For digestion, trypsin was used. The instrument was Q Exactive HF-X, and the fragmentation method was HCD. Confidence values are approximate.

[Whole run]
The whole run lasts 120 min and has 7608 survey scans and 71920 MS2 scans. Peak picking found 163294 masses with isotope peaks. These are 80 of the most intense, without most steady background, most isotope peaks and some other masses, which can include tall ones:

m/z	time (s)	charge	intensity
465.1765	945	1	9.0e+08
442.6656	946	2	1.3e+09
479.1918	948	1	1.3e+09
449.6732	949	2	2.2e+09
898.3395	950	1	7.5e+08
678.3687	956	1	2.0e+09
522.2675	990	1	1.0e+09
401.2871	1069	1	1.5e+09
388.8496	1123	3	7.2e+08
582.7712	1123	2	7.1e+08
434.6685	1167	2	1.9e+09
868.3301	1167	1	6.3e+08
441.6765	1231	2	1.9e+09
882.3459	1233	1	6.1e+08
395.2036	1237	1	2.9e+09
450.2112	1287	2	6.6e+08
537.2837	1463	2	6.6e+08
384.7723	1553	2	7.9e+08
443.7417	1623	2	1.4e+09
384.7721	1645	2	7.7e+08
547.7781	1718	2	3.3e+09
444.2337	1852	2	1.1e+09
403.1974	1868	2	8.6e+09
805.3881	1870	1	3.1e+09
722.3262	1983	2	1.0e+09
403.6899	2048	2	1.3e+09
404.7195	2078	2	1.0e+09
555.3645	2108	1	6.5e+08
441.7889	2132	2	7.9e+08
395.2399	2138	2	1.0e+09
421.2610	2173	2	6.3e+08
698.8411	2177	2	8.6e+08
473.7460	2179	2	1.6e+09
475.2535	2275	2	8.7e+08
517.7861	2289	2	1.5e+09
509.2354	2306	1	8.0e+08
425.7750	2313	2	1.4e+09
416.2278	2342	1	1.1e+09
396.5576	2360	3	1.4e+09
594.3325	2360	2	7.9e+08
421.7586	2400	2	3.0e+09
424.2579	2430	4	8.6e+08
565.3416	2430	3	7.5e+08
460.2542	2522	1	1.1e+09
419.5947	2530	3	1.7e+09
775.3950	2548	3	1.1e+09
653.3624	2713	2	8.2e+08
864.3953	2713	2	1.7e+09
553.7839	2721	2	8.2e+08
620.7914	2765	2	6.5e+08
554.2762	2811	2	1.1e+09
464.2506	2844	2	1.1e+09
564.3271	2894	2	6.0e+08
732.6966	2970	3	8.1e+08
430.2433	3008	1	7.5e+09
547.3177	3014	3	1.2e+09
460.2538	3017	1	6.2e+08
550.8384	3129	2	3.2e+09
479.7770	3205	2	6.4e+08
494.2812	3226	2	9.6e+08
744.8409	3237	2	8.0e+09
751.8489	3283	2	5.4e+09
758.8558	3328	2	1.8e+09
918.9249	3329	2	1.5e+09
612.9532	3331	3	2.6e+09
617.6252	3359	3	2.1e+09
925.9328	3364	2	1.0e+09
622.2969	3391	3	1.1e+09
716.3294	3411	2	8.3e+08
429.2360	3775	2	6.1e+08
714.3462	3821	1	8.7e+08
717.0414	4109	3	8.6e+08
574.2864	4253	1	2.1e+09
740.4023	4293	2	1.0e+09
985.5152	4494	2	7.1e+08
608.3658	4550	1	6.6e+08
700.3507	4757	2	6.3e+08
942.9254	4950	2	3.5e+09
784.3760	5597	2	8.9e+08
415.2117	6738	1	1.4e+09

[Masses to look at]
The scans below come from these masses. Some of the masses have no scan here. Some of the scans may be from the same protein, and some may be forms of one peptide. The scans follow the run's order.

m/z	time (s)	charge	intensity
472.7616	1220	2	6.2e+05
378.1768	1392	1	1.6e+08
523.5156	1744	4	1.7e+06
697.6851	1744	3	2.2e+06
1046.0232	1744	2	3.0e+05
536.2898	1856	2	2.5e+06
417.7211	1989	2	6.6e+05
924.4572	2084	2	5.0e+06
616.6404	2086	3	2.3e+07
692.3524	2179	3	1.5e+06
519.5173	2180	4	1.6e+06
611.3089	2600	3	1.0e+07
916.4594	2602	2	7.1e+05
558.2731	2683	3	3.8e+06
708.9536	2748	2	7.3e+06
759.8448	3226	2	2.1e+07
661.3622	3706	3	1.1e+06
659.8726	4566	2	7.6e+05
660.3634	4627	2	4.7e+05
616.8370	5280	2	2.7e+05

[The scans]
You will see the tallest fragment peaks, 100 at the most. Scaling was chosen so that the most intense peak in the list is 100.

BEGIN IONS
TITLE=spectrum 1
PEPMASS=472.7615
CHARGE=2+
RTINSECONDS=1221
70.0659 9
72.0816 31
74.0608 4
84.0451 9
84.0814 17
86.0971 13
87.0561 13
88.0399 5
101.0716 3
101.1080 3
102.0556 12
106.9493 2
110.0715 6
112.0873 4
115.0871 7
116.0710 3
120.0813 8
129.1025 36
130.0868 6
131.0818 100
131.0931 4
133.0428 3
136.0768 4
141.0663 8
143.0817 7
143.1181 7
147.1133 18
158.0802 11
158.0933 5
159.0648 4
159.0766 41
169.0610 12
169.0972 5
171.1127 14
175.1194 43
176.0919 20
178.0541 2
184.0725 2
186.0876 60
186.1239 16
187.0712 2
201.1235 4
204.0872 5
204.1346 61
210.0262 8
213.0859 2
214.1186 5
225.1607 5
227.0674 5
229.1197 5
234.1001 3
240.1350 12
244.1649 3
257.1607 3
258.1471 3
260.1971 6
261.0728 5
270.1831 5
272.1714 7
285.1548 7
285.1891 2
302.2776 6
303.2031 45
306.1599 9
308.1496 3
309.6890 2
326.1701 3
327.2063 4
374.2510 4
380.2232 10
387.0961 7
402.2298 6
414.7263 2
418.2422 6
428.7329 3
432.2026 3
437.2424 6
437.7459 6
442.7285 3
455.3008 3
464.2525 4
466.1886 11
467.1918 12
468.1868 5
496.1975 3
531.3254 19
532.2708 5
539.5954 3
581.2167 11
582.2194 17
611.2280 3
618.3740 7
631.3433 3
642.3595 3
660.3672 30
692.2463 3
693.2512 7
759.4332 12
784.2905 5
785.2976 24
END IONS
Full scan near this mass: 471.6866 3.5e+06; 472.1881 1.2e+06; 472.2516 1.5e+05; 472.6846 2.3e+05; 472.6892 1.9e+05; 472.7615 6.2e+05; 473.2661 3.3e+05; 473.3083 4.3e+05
Annotation: 147.1133 y1 | 418.2422 y3 | 531.3254 y4 | 660.3672 y5 | 759.4332 y6 | 380.2232 y6++ | 437.2424 y7++ | 186.0876 b2 | 285.1548 b3 | 129.1025 y1-H2O | 130.0868 y1-NH3 | 642.3595 y5-H2O | 428.7329 y7-NH3++ | 169.0610 b2-NH3 | 158.0933 a2 | 257.1607 a3 | 464.2525 parent-NH3++ | 72.0816 imm V | 84.0451 imm E-H2O | 84.0814 imm K-NH3 | 86.0971 imm L/I | 87.0561 imm N | 88.0399 imm D | 101.1080 imm K | 102.0556 imm E | 112.0873 imm R-NH3 | 437.7459 y7++ isotope
Proposed sequence: ANVEIDRK [probable, 90%]

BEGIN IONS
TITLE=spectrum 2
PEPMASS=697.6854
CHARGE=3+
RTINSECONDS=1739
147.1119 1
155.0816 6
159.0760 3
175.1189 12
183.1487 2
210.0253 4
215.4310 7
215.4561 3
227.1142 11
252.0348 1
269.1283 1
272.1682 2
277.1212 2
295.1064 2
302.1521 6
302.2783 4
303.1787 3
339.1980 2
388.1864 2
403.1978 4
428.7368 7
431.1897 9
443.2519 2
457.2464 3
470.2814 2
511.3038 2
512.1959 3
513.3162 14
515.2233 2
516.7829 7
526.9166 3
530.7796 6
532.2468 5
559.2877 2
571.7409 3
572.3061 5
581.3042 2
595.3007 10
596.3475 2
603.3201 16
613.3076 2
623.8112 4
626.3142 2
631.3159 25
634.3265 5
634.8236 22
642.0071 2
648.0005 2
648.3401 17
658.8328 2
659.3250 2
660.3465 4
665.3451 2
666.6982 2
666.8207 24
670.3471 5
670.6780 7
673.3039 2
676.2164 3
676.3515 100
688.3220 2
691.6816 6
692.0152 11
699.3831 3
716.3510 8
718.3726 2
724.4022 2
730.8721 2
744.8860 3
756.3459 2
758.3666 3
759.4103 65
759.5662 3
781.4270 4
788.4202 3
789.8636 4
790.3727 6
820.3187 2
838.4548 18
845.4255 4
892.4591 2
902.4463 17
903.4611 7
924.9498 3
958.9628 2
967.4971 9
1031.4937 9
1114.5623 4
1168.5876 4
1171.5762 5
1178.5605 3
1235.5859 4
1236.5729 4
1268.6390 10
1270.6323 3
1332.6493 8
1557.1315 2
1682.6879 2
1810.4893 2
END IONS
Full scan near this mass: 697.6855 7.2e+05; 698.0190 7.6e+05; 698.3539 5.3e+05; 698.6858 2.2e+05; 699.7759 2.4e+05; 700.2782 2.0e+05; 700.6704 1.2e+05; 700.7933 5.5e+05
Annotation: 175.1189 y1 | 303.1787 y2 | 513.3162 y4 | 660.3465 y5 | 788.4202 y6 | 845.4255 y7 | 902.4463 y8 | 1031.4937 y9 | 1178.5605 y10 | 1235.5859 y11 | 1332.6493 y12 | 666.8207 y12++ | 730.8721 y13++ | 388.1864 b4 | 532.2468 b6 | 631.3159 b7 | 759.4103 b8 | 428.7368 b9++ | 457.2464 b10++ | 530.7796 b11++ | 595.3007 b12++ | 623.8112 b13++ | 716.3510 b15++ | 789.8636 b16++ | 958.9628 b19++ | 596.3475 y5-CH4SO | 781.4270 y7-CH4SO | 967.4971 y9-CH4SO | 1114.5623 y10-CH4SO | 1268.6390 y12-CH4SO | 634.8236 y12-CH4SO++ | 227.1142 b2-NH3 | 515.2233 b6-NH3 | 613.3076 b7-H2O | 838.4548 b9-H2O | 1171.5762 b12-H2O | 603.3201 a7 | 676.3515 parent-CH4SO+++ | 691.6816 parent-H2O+++ | 692.0152 parent-NH3+++ | 155.0816 internal PG | 302.1521 internal PGF | 431.1897 internal PGFE
Proposed sequence: SRSGGSVKPGFEGGQM[Oxidation]PLQR [secure, 99%]

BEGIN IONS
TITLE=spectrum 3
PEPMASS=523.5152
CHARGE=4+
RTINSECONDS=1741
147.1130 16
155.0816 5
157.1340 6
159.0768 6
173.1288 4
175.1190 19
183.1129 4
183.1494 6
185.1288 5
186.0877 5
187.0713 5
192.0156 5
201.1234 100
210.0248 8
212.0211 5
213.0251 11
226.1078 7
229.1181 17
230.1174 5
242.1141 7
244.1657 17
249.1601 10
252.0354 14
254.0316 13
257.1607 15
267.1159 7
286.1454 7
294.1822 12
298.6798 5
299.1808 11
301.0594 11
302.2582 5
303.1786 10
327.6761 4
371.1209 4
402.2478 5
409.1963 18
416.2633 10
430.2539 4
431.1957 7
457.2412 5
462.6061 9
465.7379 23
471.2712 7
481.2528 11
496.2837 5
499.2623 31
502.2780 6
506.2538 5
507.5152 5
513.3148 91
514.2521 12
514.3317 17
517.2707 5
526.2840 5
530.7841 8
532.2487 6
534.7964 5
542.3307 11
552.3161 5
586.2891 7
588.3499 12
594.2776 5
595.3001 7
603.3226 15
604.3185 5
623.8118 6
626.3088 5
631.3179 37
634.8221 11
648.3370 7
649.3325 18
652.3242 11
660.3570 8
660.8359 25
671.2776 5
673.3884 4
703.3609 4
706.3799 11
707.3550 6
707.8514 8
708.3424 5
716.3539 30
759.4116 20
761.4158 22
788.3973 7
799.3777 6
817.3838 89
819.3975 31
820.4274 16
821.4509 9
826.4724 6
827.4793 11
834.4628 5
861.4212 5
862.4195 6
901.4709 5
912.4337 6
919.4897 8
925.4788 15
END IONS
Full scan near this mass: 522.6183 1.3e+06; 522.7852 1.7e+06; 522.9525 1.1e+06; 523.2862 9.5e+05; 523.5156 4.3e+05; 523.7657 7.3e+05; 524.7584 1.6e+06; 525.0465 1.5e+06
Same neutral mass as scan 2, at another charge and at about the same time. Shared peaks include that scan's b11++, b12++, b13++, b15++, y1, y2, y4 and y5.
Annotation: 175.1190 y1 | 303.1786 y2 | 416.2633 y3 | 513.3148 y4 | 257.1607 y4++ | 660.3570 y5 | 532.2487 b6 | 631.3179 b7 | 759.4116 b8 | 457.2412 b10++ | 530.7841 b11++ | 595.3001 b12++ | 623.8118 b13++ | 652.3242 b14++ | 716.3539 b15++ | 496.2837 y4-NH3 | 186.0877 b4-NH3++ | 586.2891 b12-H2O++ | 707.3550 b15-H2O++ | 603.3226 a7 | 507.5152 parent-CH4SO++++ | 431.1957 internal PGFE | 707.8514 b15-H2O++ isotope
Proposed sequence: SRSGGSVKPGFEGGQM[Oxidation]PLQR [secure, 99%]

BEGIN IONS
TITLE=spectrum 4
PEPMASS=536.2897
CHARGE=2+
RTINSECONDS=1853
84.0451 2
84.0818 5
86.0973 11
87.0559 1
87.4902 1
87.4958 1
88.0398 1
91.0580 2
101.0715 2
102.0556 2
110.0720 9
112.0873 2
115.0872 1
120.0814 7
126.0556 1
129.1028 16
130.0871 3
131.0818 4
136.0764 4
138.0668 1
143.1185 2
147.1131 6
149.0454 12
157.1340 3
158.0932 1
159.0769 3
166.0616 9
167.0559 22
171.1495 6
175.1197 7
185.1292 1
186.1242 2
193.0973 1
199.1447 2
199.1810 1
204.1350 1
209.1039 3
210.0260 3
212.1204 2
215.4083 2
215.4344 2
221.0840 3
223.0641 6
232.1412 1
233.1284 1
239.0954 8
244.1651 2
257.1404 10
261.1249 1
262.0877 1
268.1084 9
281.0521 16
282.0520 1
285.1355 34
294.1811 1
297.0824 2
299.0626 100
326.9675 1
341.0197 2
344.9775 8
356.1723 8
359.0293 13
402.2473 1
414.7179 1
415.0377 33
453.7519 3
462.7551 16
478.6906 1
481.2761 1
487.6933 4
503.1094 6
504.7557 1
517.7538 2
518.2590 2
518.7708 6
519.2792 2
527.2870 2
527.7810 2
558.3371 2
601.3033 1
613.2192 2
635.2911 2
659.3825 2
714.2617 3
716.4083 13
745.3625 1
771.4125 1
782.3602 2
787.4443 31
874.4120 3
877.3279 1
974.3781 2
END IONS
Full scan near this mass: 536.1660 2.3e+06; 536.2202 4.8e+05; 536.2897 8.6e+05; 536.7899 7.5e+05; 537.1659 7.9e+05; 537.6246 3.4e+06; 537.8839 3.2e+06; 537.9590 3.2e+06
Annotation: 175.1197 y1 | 232.1412 y2 | 402.2473 y4 | 558.3371 y6 | 659.3825 y7 | 716.4083 y8 | 787.4443 y9 | 462.7551 y10++ | 285.1355 b2 | 356.1723 b3 | 158.0932 y1-NH3 | 453.7519 y10-H2O++ | 257.1404 a2 | 527.2870 parent-H2O++ | 527.7810 parent-NH3++ | 86.0973 imm L/I | 110.0720 imm H | 112.0873 imm R-NH3 | 120.0814 imm F
Proposed sequence: FHAGTGVGLGR [secure, 99%]

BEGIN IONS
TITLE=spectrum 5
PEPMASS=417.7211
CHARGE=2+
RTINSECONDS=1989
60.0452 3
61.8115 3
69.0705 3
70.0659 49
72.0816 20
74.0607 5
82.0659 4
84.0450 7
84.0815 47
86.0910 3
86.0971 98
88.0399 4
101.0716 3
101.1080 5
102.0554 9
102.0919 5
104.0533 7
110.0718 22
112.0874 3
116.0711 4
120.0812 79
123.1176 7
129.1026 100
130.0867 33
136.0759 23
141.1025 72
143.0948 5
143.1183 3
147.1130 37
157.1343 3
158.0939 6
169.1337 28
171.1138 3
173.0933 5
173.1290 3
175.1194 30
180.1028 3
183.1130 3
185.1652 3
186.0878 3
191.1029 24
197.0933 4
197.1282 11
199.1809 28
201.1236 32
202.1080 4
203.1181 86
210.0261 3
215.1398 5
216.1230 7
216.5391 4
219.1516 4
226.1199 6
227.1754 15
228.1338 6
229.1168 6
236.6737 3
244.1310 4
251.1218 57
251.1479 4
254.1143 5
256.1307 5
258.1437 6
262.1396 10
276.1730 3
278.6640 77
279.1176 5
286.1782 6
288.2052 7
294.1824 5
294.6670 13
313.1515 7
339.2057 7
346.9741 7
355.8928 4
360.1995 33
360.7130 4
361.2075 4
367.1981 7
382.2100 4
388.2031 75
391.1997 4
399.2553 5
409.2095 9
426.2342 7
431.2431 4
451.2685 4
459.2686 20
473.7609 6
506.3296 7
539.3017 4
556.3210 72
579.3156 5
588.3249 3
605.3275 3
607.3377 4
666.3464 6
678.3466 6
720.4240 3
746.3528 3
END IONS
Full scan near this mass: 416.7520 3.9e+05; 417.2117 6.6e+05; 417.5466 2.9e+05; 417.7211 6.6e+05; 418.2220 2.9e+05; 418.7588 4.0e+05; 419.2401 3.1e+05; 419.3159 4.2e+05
Annotation: 147.1130 y1 | 262.1396 y2 | 409.2095 y3 | 313.1515 b3 | 426.2342 b4 | 129.1026 y1-H2O | 130.0867 y1-NH3 | 244.1310 y2-H2O | 391.1997 y3-H2O | 60.0452 a1 | 339.2057 internal QPL | 70.0659 imm P | 84.0450 imm Q-NH3 | 84.0815 imm K-NH3 | 86.0971 imm L/I | 88.0399 imm D | 101.0716 imm Q | 101.1080 imm K | 120.0812 imm F
Proposed sequence: SQPLFDK [outside chance, 30%] / FMPVGQR [outside chance, 5%]
The evidence is split between these peptides.

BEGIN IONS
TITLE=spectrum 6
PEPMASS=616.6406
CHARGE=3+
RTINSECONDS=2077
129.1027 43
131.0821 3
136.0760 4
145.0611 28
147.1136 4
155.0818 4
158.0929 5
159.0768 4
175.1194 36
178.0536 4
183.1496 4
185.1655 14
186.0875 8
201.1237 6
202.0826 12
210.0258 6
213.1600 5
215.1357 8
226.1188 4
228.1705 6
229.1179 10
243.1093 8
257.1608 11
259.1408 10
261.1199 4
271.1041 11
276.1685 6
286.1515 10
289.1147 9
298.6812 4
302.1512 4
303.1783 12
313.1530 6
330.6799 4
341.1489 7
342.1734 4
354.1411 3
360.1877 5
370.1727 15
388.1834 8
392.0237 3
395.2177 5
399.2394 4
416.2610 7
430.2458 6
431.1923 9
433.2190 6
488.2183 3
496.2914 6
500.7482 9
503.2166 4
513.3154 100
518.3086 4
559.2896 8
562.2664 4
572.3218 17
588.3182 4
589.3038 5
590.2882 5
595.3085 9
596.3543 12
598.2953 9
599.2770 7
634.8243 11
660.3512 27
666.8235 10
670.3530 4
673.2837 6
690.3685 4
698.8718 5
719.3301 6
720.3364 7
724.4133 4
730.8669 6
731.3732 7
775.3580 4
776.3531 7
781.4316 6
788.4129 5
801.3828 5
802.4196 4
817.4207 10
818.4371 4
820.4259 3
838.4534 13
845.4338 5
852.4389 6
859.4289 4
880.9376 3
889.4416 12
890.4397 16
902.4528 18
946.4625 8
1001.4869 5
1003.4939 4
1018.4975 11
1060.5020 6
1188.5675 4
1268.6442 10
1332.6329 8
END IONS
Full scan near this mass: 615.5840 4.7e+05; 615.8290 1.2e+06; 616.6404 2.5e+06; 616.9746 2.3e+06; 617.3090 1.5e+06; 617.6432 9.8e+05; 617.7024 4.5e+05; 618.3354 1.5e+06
Relative to scan 3, the neutral mass is about 243.13 Da lighter. Shared peaks include that scan's y1, y2, y3, y4, y4++ and y5. Shifted by that mass: scan 3's b6 to 289.1147 (b4 here), b7 to 388.1834 (b5 here).
Annotation: 175.1194 y1 | 303.1783 y2 | 416.2610 y3 | 513.3154 y4 | 257.1608 y4++ | 660.3512 y5 | 330.6799 y5++ | 788.4129 y6 | 845.4338 y7 | 902.4528 y8 | 1332.6329 y12 | 666.8235 y12++ | 730.8669 y13++ | 852.4389 y16++ | 880.9376 y17++ | 145.0611 b2 | 202.0826 b3 | 289.1147 b4 | 388.1834 b5 | 670.3530 b8 | 817.4207 b9 | 946.4625 b10 | 1003.4939 b11 | 1060.5020 b12 | 1188.5675 b13 | 158.0929 y1-NH3 | 286.1515 y2-NH3 | 399.2394 y3-NH3 | 496.2914 y4-NH3 | 596.3543 y5-CH4SO | 298.6812 y5-CH4SO++ | 724.4133 y6-CH4SO | 781.4316 y7-CH4SO | 838.4534 y8-CH4SO | 1268.6442 y12-CH4SO | 634.8243 y12-CH4SO++ | 698.8718 y13-CH4SO++ | 271.1041 b4-H2O | 370.1727 b5-H2O | 261.1199 a4 | 360.1877 a5 | 595.3085 parent-CH4SO+++ | 155.0818 internal PG | 186.0875 internal GQ | 228.1705 internal VK | 243.1093 internal GGQ | 302.1512 internal PGF | 430.2458 internal KPGF | 431.1923 internal PGFE | 488.2183 internal PGFEG | 731.3732 y13++ isotope
Proposed sequence: SGGSVKPGFEGGQM[Oxidation]PLQR [secure, 99%]

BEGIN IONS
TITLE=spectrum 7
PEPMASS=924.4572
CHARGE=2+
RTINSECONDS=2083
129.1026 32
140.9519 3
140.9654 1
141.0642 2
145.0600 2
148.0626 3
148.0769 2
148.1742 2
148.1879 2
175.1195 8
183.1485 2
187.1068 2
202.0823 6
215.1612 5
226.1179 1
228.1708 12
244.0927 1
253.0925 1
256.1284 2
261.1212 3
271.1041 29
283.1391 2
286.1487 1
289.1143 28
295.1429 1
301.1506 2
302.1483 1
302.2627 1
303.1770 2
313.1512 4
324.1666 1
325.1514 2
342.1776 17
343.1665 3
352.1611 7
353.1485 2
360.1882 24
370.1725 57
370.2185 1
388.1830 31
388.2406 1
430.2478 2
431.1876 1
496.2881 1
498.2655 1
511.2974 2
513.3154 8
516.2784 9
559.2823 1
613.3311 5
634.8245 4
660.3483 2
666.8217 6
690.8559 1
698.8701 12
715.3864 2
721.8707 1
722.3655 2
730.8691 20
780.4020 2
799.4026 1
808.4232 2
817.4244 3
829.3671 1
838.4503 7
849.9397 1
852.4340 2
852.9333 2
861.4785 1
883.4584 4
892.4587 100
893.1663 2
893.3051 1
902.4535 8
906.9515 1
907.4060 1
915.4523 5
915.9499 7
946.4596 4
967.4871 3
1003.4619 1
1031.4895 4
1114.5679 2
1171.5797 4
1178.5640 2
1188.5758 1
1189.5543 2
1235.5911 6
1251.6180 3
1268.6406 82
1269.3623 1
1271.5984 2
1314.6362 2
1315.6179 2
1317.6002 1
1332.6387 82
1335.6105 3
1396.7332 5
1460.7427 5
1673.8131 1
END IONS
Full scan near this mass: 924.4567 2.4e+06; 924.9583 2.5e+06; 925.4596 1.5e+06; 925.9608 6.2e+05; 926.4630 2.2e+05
The same neutral mass as scan 6, at another charge and at about the same time. Recurring here: that scan's y2, y4, y5, y8, y12, y12++, y13++ and y16++.
Annotation: 175.1195 y1 | 303.1770 y2 | 513.3154 y4 | 660.3483 y5 | 902.4535 y8 | 1031.4895 y9 | 1178.5640 y10 | 1235.5911 y11 | 1332.6387 y12 | 666.8217 y12++ | 1460.7427 y13 | 730.8691 y13++ | 780.4020 y14++ | 852.4340 y16++ | 145.0600 b2 | 202.0823 b3 | 289.1143 b4 | 388.1830 b5 | 516.2784 b6 | 613.3311 b7 | 817.4244 b9 | 946.4596 b10 | 1188.5758 b13 | 1335.6105 b14 | 1673.8131 b17 | 286.1487 y2-NH3 | 496.2881 y4-NH3 | 838.4503 y8-CH4SO | 1114.5679 y10-CH4SO | 1171.5797 y11-CH4SO | 1268.6406 y12-CH4SO | 1314.6362 y12-H2O | 1315.6179 y12-NH3 | 634.8245 y12-CH4SO++ | 1396.7332 y13-CH4SO | 698.8701 y13-CH4SO++ | 721.8707 y13-H2O++ | 722.3655 y13-NH3++ | 271.1041 b4-H2O | 370.1725 b5-H2O | 498.2655 b6-H2O | 799.4026 b9-H2O | 1271.5984 b14-CH4SO | 1317.6002 b14-H2O | 261.1212 a4 | 360.1882 a5 | 892.4587 parent-CH4SO++ | 915.4523 parent-H2O++ | 915.9499 parent-NH3++ | 187.1068 internal SV | 228.1708 internal VK | 244.0927 internal EGG | 301.1506 internal GGSV | 302.1483 internal PGF | 430.2478 internal KPGF | 852.9333 y16++ isotope
Proposed sequence: SGGSVKPGFEGGQM[Oxidation]PLQR [secure, 99%]

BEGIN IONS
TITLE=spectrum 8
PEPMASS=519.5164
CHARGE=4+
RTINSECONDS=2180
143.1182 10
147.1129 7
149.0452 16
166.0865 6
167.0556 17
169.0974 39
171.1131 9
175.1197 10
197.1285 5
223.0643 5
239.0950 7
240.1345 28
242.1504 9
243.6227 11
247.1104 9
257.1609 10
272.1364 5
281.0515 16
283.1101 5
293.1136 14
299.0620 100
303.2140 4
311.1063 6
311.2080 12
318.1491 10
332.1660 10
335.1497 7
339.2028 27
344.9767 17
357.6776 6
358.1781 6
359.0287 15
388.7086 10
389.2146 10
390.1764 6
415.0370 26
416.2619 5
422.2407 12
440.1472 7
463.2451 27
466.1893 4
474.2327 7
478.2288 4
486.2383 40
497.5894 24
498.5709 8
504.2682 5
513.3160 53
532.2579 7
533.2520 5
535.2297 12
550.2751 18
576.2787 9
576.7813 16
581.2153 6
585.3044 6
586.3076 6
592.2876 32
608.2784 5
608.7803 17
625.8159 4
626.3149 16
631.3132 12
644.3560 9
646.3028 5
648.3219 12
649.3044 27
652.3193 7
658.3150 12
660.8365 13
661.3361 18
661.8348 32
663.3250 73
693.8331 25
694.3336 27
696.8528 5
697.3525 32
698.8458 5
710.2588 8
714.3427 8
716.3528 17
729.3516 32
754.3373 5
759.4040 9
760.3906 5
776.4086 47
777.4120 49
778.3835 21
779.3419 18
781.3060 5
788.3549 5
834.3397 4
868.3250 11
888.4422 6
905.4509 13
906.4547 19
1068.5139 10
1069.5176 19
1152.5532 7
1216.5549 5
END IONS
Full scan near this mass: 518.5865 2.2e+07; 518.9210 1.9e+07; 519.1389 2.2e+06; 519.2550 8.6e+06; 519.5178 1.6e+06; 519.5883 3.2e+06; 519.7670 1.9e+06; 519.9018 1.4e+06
Relative to scan 3, the neutral mass is about 16.00 Da lighter. The peaks in common include that scan's b7, b8, b14++, b15++, y1, y3, y4 and y4++. Shifted by that mass: scan 3's y5 to 644.3560.
Annotation: 175.1197 y1 | 416.2619 y3 | 513.3160 y4 | 257.1609 y4++ | 644.3560 y5 | 166.0865 b3++ | 532.2579 b6 | 631.3132 b7 | 759.4040 b8 | 652.3193 b14++ | 716.3528 b15++ | 586.3076 b12-H2O++
Proposed sequence: SRSGGSVKPGFEGGQMPLQR [probable, 90%]

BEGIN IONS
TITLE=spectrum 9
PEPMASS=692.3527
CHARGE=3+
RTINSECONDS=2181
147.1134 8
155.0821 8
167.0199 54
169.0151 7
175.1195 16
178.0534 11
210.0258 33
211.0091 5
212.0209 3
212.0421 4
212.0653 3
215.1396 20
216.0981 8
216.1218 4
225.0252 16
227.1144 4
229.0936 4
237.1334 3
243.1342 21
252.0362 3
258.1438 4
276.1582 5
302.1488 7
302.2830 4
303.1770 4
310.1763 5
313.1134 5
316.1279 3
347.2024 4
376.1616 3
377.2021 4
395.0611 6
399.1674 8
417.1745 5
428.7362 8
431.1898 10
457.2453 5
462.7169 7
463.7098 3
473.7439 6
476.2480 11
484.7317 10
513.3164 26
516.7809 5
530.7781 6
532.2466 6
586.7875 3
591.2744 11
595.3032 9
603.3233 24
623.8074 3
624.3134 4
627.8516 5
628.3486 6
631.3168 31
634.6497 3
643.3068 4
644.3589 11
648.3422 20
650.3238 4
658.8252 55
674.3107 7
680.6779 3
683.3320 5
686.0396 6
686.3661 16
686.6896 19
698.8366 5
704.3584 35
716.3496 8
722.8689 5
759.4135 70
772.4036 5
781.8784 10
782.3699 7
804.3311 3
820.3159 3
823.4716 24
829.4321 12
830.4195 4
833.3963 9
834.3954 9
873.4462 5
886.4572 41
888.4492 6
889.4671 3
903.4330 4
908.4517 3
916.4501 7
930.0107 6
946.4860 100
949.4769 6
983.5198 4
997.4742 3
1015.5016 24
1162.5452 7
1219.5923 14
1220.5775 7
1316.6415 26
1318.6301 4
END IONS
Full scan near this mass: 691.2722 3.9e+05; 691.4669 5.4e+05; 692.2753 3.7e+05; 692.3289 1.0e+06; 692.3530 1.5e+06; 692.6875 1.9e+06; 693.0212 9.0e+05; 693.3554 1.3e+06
Same neutral mass as scan 8, in a different charge state and at about the same time. The peaks in common include scan 8's b6, b7, b8, b15++, y1, y4 and y5.
Annotation: 175.1195 y1 | 303.1770 y2 | 513.3164 y4 | 644.3589 y5 | 772.4036 y6 | 829.4321 y7 | 886.4572 y8 | 1015.5016 y9 | 1219.5923 y11 | 1316.6415 y12 | 658.8252 y12++ | 722.8689 y13++ | 916.4501 y18++ | 532.2466 b6 | 631.3168 b7 | 759.4135 b8 | 428.7362 b9++ | 457.2453 b10++ | 530.7781 b11++ | 595.3032 b12++ | 623.8074 b13++ | 716.3496 b15++ | 781.8784 b16++ | 997.4742 y9-H2O | 650.3238 y12-NH3++ | 227.1144 b2-NH3 | 586.7875 b12-NH3++ | 643.3068 b14-H2O++ | 603.3233 a7 | 686.6896 parent-NH3+++ | 302.1488 internal PGF | 431.1898 internal PGFE | 624.3134 b13++ isotope
Proposed sequence: SRSGGSVKPGFEGGQMPLQR [secure, 99%]

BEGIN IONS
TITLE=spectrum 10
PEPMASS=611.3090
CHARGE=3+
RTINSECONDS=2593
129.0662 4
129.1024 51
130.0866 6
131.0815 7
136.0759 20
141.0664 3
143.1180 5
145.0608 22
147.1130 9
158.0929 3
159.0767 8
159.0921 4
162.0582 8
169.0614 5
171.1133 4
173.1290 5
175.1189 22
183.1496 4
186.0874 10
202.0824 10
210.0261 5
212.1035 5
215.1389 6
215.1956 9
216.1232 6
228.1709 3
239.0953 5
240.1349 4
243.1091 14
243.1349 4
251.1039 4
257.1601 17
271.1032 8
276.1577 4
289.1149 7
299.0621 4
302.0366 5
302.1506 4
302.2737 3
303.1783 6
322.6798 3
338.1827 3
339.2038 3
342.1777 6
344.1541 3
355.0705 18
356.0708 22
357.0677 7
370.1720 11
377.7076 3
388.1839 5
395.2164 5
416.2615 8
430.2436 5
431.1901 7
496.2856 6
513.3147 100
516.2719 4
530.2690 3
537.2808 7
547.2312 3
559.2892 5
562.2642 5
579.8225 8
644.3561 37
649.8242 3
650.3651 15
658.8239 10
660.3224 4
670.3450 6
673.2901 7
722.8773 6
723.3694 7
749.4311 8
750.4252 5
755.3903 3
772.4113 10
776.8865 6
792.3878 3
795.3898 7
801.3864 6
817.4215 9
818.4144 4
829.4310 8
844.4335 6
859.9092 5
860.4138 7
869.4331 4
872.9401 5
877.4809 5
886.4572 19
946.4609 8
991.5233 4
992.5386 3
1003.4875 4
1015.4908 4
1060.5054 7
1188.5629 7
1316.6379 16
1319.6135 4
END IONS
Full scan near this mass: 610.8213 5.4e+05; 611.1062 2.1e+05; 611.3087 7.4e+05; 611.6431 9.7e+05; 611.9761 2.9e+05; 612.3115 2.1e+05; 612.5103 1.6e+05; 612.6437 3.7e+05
Against scan 7, this peptide measures about 15.99 Da lighter. The peaks in common include scan 7's b5, b6, b9, b10, b13, y1, y2 and y4. Shifted by that mass: scan 7's b14 to 1319.6135, y5 to 644.3561, y8 to 886.4572, y9 to 1015.4908, y12 to 1316.6379.
Annotation: 175.1189 y1 | 303.1783 y2 | 416.2615 y3 | 513.3147 y4 | 257.1601 y4++ | 644.3561 y5 | 322.6798 y5++ | 772.4113 y6 | 829.4310 y7 | 886.4572 y8 | 1015.4908 y9 | 1316.6379 y12 | 658.8239 y12++ | 722.8773 y13++ | 844.4335 y16++ | 872.9401 y17++ | 145.0608 b2 | 202.0824 b3 | 289.1149 b4 | 388.1839 b5 | 516.2719 b6 | 670.3450 b8 | 817.4215 b9 | 946.4609 b10 | 1003.4875 b11 | 1060.5054 b12 | 1188.5629 b13 | 1319.6135 b14 | 158.0929 y1-NH3 | 496.2856 y4-NH3 | 755.3903 y6-NH3 | 869.4331 y8-NH3 | 649.8242 y12-H2O++ | 271.1032 b4-H2O | 370.1720 b5-H2O | 186.0874 internal GQ | 228.1709 internal VK | 243.1091 internal GGQ | 302.1506 internal PGF | 339.2038 internal PLQ | 430.2436 internal KPGF | 431.1901 internal PGFE
Proposed sequence: SGGSVKPGFEGGQMPLQR [secure, 99%]

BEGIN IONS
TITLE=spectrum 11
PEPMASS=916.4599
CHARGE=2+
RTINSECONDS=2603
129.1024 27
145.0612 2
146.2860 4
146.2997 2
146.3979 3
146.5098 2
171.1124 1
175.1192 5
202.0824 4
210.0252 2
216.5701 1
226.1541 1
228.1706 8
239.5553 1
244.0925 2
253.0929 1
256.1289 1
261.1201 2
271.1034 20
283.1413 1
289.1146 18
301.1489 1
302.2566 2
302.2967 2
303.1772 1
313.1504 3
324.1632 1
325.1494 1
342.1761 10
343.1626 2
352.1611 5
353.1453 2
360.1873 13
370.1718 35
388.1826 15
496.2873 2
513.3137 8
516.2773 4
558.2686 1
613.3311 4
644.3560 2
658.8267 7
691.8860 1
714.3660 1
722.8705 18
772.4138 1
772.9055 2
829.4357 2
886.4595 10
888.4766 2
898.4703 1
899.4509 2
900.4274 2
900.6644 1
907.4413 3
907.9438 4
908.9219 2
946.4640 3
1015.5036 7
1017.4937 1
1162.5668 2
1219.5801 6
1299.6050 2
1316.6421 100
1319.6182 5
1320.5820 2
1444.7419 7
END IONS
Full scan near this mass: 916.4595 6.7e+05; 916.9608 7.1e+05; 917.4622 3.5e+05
The same neutral mass as scan 10, in a different charge state and at about the same time. The peaks in common include that scan's y5, y6, y7, y8, y9, y12, y12++ and y13++.
Annotation: 175.1192 y1 | 303.1772 y2 | 513.3137 y4 | 644.3560 y5 | 772.4138 y6 | 829.4357 y7 | 886.4595 y8 | 1015.5036 y9 | 1162.5668 y10 | 1219.5801 y11 | 1316.6421 y12 | 658.8267 y12++ | 1444.7419 y13 | 722.8705 y13++ | 145.0612 b2 | 202.0824 b3 | 289.1146 b4 | 388.1826 b5 | 516.2773 b6 | 613.3311 b7 | 946.4640 b10 | 1319.6182 b14 | 496.2873 y4-NH3 | 1299.6050 y12-NH3 | 714.3660 y13-NH3++ | 271.1034 b4-H2O | 370.1718 b5-H2O | 261.1201 a4 | 360.1873 a5 | 907.9438 parent-NH3++ | 226.1541 internal KP | 228.1706 internal VK | 244.0925 internal EGG | 301.1489 internal GGSV
Proposed sequence: SGGSVKPGFEGGQMPLQR [secure, 99%]

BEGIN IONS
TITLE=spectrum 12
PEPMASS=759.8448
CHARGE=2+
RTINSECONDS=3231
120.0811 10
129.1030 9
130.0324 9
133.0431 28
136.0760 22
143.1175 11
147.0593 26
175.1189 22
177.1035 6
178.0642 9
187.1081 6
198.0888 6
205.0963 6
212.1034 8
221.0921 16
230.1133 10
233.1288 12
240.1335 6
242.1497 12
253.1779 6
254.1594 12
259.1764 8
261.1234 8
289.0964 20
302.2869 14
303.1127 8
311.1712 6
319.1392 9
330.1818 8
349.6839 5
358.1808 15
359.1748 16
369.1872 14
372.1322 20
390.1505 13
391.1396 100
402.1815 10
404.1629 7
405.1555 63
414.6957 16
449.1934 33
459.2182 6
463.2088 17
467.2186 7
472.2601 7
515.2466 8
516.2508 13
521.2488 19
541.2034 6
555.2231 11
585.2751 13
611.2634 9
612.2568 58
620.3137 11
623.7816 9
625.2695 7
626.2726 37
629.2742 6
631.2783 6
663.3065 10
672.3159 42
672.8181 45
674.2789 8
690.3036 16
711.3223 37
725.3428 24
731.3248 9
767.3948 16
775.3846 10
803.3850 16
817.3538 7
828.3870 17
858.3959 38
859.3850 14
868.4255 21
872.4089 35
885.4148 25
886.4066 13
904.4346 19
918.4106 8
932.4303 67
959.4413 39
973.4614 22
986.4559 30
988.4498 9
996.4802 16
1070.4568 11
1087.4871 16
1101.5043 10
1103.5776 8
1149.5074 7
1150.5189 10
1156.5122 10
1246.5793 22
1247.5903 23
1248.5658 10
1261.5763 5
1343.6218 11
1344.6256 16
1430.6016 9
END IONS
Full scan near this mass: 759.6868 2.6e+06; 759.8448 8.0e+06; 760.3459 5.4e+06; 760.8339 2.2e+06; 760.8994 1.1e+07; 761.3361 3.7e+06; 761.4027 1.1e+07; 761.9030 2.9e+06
Annotation: no assignments
Proposed sequence: no peptide assigned

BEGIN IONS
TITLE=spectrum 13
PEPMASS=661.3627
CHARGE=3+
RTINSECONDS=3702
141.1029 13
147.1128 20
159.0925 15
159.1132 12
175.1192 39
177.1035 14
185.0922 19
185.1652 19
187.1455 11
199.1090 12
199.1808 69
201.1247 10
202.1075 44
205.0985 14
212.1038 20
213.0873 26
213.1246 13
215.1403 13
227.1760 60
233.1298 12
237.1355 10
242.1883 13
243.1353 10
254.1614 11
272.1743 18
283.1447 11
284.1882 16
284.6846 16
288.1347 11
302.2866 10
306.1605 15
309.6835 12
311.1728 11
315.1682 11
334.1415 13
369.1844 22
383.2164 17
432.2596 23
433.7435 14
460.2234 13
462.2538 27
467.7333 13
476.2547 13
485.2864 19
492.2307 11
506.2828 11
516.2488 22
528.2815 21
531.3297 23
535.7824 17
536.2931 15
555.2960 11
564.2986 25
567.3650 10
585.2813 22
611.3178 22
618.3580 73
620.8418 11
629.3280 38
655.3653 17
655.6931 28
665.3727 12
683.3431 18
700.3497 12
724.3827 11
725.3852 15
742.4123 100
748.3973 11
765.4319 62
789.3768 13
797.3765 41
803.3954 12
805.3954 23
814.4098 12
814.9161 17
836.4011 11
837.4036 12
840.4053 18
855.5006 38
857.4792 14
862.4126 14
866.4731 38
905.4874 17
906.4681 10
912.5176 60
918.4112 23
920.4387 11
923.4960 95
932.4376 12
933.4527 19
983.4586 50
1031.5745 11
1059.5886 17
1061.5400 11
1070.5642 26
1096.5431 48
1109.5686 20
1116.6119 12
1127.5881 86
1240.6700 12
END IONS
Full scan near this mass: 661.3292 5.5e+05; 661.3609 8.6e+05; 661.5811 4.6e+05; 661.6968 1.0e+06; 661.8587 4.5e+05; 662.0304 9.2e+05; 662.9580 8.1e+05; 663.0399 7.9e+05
Annotation: 175.1192 y1 | 432.2596 y3 | 531.3297 y4 | 618.3580 y5 | 309.6835 y5++ | 765.4319 y6 | 383.2164 y6++ | 866.4731 y7 | 433.7435 y7++ | 923.4960 y8 | 462.2538 y8++ | 1070.5642 y9 | 535.7824 y9++ | 1127.5881 y10 | 564.2986 y10++ | 1240.6700 y11 | 620.8418 y11++ | 528.2815 b5 | 629.3280 b6 | 315.1682 b6++ | 742.4123 b7 | 855.5006 b8 | 912.5176 b9 | 1059.5886 b10 | 1116.6119 b11 | 748.3973 y6-NH3 | 905.4874 y8-H2O | 906.4681 y8-NH3 | 1109.5686 y10-H2O | 555.2960 y10-H2O++ | 283.1447 b3-H2O | 611.3178 b6-H2O | 306.1605 b6-H2O++ | 725.3852 b7-NH3 | 655.3653 parent-H2O+++ | 655.6931 parent-NH3+++ | 177.1035 internal GF-CO | 187.1455 internal TL-CO | 199.1808 internal LI-CO | 201.1247 internal VT | 205.0985 internal GF | 215.1403 internal TL | 227.1760 internal LI
Proposed sequence: KGDQVTLIGFGTFSVKER [secure, 99%]

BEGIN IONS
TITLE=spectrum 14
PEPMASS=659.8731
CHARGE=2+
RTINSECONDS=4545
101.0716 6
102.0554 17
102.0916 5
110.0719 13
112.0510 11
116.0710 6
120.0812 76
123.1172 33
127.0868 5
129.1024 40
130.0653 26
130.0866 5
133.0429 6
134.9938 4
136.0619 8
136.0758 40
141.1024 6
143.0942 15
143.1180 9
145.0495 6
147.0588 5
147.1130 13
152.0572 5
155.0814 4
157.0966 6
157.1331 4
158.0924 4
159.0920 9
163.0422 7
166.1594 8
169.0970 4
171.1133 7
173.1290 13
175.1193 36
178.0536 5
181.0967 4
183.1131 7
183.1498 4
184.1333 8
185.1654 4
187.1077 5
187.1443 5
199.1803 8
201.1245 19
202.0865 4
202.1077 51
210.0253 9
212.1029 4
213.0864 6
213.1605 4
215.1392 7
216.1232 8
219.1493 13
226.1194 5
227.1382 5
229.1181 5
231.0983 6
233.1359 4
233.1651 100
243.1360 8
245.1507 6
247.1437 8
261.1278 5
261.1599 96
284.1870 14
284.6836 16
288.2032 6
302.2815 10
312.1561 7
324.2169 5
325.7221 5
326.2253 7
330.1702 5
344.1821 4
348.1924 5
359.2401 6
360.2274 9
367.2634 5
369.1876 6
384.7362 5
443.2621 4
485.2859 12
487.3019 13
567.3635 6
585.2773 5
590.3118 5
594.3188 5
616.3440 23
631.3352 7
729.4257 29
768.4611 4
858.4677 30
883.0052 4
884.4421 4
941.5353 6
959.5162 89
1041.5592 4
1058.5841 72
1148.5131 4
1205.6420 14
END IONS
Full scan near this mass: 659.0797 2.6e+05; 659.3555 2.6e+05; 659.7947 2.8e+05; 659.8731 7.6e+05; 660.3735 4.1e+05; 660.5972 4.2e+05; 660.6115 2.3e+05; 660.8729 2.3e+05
Annotation: 175.1193 y1 | 288.2032 y2 | 359.2401 y3 | 487.3019 y4 | 616.3440 y5 | 729.4257 y6 | 858.4677 y7 | 959.5162 y8 | 1058.5841 y9 | 1205.6420 y10 | 261.1599 b2 | 360.2274 b3 | 158.0924 y1-NH3 | 1041.5592 y9-NH3 | 594.3188 y10-H2O++ | 443.2621 b4-H2O | 233.1651 a2 | 173.1290 internal VT-CO | 183.1131 internal VT-H2O | 201.1245 internal VT | 213.0864 internal TE-H2O | 215.1392 internal EL-CO | 219.1493 internal FV-CO | 231.0983 internal TE | 243.1360 internal EL | 247.1437 internal FV | 344.1821 internal TEL | 348.1924 internal FVT | 101.0716 imm Q | 102.0554 imm E | 120.0812 imm F
Proposed sequence: IFVTELEQAIR [secure, 99%]

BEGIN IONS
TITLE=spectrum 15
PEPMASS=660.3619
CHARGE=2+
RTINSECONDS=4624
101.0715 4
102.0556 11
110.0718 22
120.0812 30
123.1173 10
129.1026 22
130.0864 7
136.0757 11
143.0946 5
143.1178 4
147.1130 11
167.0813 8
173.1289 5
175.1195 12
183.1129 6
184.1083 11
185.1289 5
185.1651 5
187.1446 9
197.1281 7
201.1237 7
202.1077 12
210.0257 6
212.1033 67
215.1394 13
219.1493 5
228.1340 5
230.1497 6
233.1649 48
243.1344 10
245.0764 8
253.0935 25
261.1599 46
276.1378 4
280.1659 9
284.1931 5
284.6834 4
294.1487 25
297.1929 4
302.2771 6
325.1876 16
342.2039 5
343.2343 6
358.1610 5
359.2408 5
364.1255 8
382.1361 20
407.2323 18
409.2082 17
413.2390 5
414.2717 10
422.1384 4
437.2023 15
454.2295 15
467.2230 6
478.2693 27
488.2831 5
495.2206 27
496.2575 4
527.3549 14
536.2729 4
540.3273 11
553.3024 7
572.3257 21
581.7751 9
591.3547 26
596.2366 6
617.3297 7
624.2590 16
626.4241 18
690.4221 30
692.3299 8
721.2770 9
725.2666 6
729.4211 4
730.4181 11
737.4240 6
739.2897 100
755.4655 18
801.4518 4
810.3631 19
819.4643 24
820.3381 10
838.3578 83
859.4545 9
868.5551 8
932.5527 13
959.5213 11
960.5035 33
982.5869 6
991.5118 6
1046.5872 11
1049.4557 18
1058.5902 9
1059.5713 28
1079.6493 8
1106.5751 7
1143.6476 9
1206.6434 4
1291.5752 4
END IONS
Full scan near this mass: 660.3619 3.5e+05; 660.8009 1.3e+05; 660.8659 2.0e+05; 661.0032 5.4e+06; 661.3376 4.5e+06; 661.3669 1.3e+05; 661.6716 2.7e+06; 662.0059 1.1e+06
Against scan 14, the neutral mass is about 0.98 Da heavier. Recurring here: scan 14's b2, y1 and y3. Shifted by that mass: scan 14's y4 to 488.2831, y5 to 617.3297, y6 to 730.4181, y7 to 859.4545, y8 to 960.5035.
Annotation: 175.1195 y1 | 359.2408 y3 | 488.2831 y4 | 617.3297 y5 | 730.4181 y6 | 859.4545 y7 | 960.5035 y8 | 1059.5713 y9 | 1206.6434 y10 | 261.1599 b2 | 233.1649 a2 | 102.0556 imm E | 120.0812 imm F
Proposed sequence: IFVTELEQ[Deamidated]AIR [secure, 98%]

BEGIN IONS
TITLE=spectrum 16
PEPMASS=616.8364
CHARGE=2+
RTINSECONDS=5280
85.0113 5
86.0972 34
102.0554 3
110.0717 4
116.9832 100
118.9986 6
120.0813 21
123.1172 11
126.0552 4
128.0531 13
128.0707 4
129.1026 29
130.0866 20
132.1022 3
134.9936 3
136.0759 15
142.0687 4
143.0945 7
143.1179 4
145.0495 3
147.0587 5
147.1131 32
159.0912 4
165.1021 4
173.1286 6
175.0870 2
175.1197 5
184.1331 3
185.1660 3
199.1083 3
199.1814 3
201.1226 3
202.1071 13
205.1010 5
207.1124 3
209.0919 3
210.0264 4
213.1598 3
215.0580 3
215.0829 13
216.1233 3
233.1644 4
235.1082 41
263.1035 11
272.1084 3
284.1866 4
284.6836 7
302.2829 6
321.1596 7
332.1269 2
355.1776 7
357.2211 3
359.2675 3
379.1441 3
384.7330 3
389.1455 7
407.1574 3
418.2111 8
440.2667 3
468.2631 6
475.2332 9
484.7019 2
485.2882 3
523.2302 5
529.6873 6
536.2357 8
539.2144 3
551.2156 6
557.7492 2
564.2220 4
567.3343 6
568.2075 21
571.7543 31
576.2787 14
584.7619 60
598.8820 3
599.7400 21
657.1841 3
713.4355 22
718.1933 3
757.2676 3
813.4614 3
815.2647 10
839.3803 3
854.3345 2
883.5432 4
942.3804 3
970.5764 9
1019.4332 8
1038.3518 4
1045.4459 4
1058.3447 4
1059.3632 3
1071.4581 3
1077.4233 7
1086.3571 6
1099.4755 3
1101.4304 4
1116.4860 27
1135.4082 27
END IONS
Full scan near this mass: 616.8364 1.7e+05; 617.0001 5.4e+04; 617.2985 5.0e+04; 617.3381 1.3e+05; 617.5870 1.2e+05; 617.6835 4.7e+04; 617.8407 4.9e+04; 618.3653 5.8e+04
Annotation: 147.1131 y1 | 359.2675 y3 | 713.4355 y6 | 357.2211 y6++ | 883.5432 y8 | 970.5764 y9 | 263.1035 b2 | 407.1574 b4 | 129.1026 y1-H2O | 130.0866 y1-NH3 | 332.1269 b3-H2O | 389.1455 b4-H2O | 235.1082 a2 | 355.1776 internal PAW | 468.2631 internal LPAW | 567.3343 internal PAWIV | 86.0972 imm L/I | 120.0813 imm F | 159.0912 imm W
Proposed sequence: DFSGLPAWIVK [secure, 99%]

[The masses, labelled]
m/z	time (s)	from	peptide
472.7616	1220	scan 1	ANVEIDRK
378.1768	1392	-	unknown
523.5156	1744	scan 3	SRSGGSVKPGFEGGQM[Oxidation]PLQR
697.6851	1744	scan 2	SRSGGSVKPGFEGGQM[Oxidation]PLQR
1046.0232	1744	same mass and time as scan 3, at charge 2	SRSGGSVKPGFEGGQM[Oxidation]PLQR
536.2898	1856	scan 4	FHAGTGVGLGR
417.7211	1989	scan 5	SQPLFDK (only a guess)
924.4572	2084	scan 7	SGGSVKPGFEGGQM[Oxidation]PLQR
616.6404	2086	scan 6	SGGSVKPGFEGGQM[Oxidation]PLQR
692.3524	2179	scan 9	SRSGGSVKPGFEGGQMPLQR
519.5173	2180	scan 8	SRSGGSVKPGFEGGQMPLQR
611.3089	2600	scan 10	SGGSVKPGFEGGQMPLQR
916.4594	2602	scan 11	SGGSVKPGFEGGQMPLQR
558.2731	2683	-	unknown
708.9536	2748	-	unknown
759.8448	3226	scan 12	unknown
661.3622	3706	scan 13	KGDQVTLIGFGTFSVKER
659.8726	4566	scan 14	IFVTELEQAIR
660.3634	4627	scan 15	IFVTELEQ[Deamidated]AIR
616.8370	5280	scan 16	DFSGLPAWIVK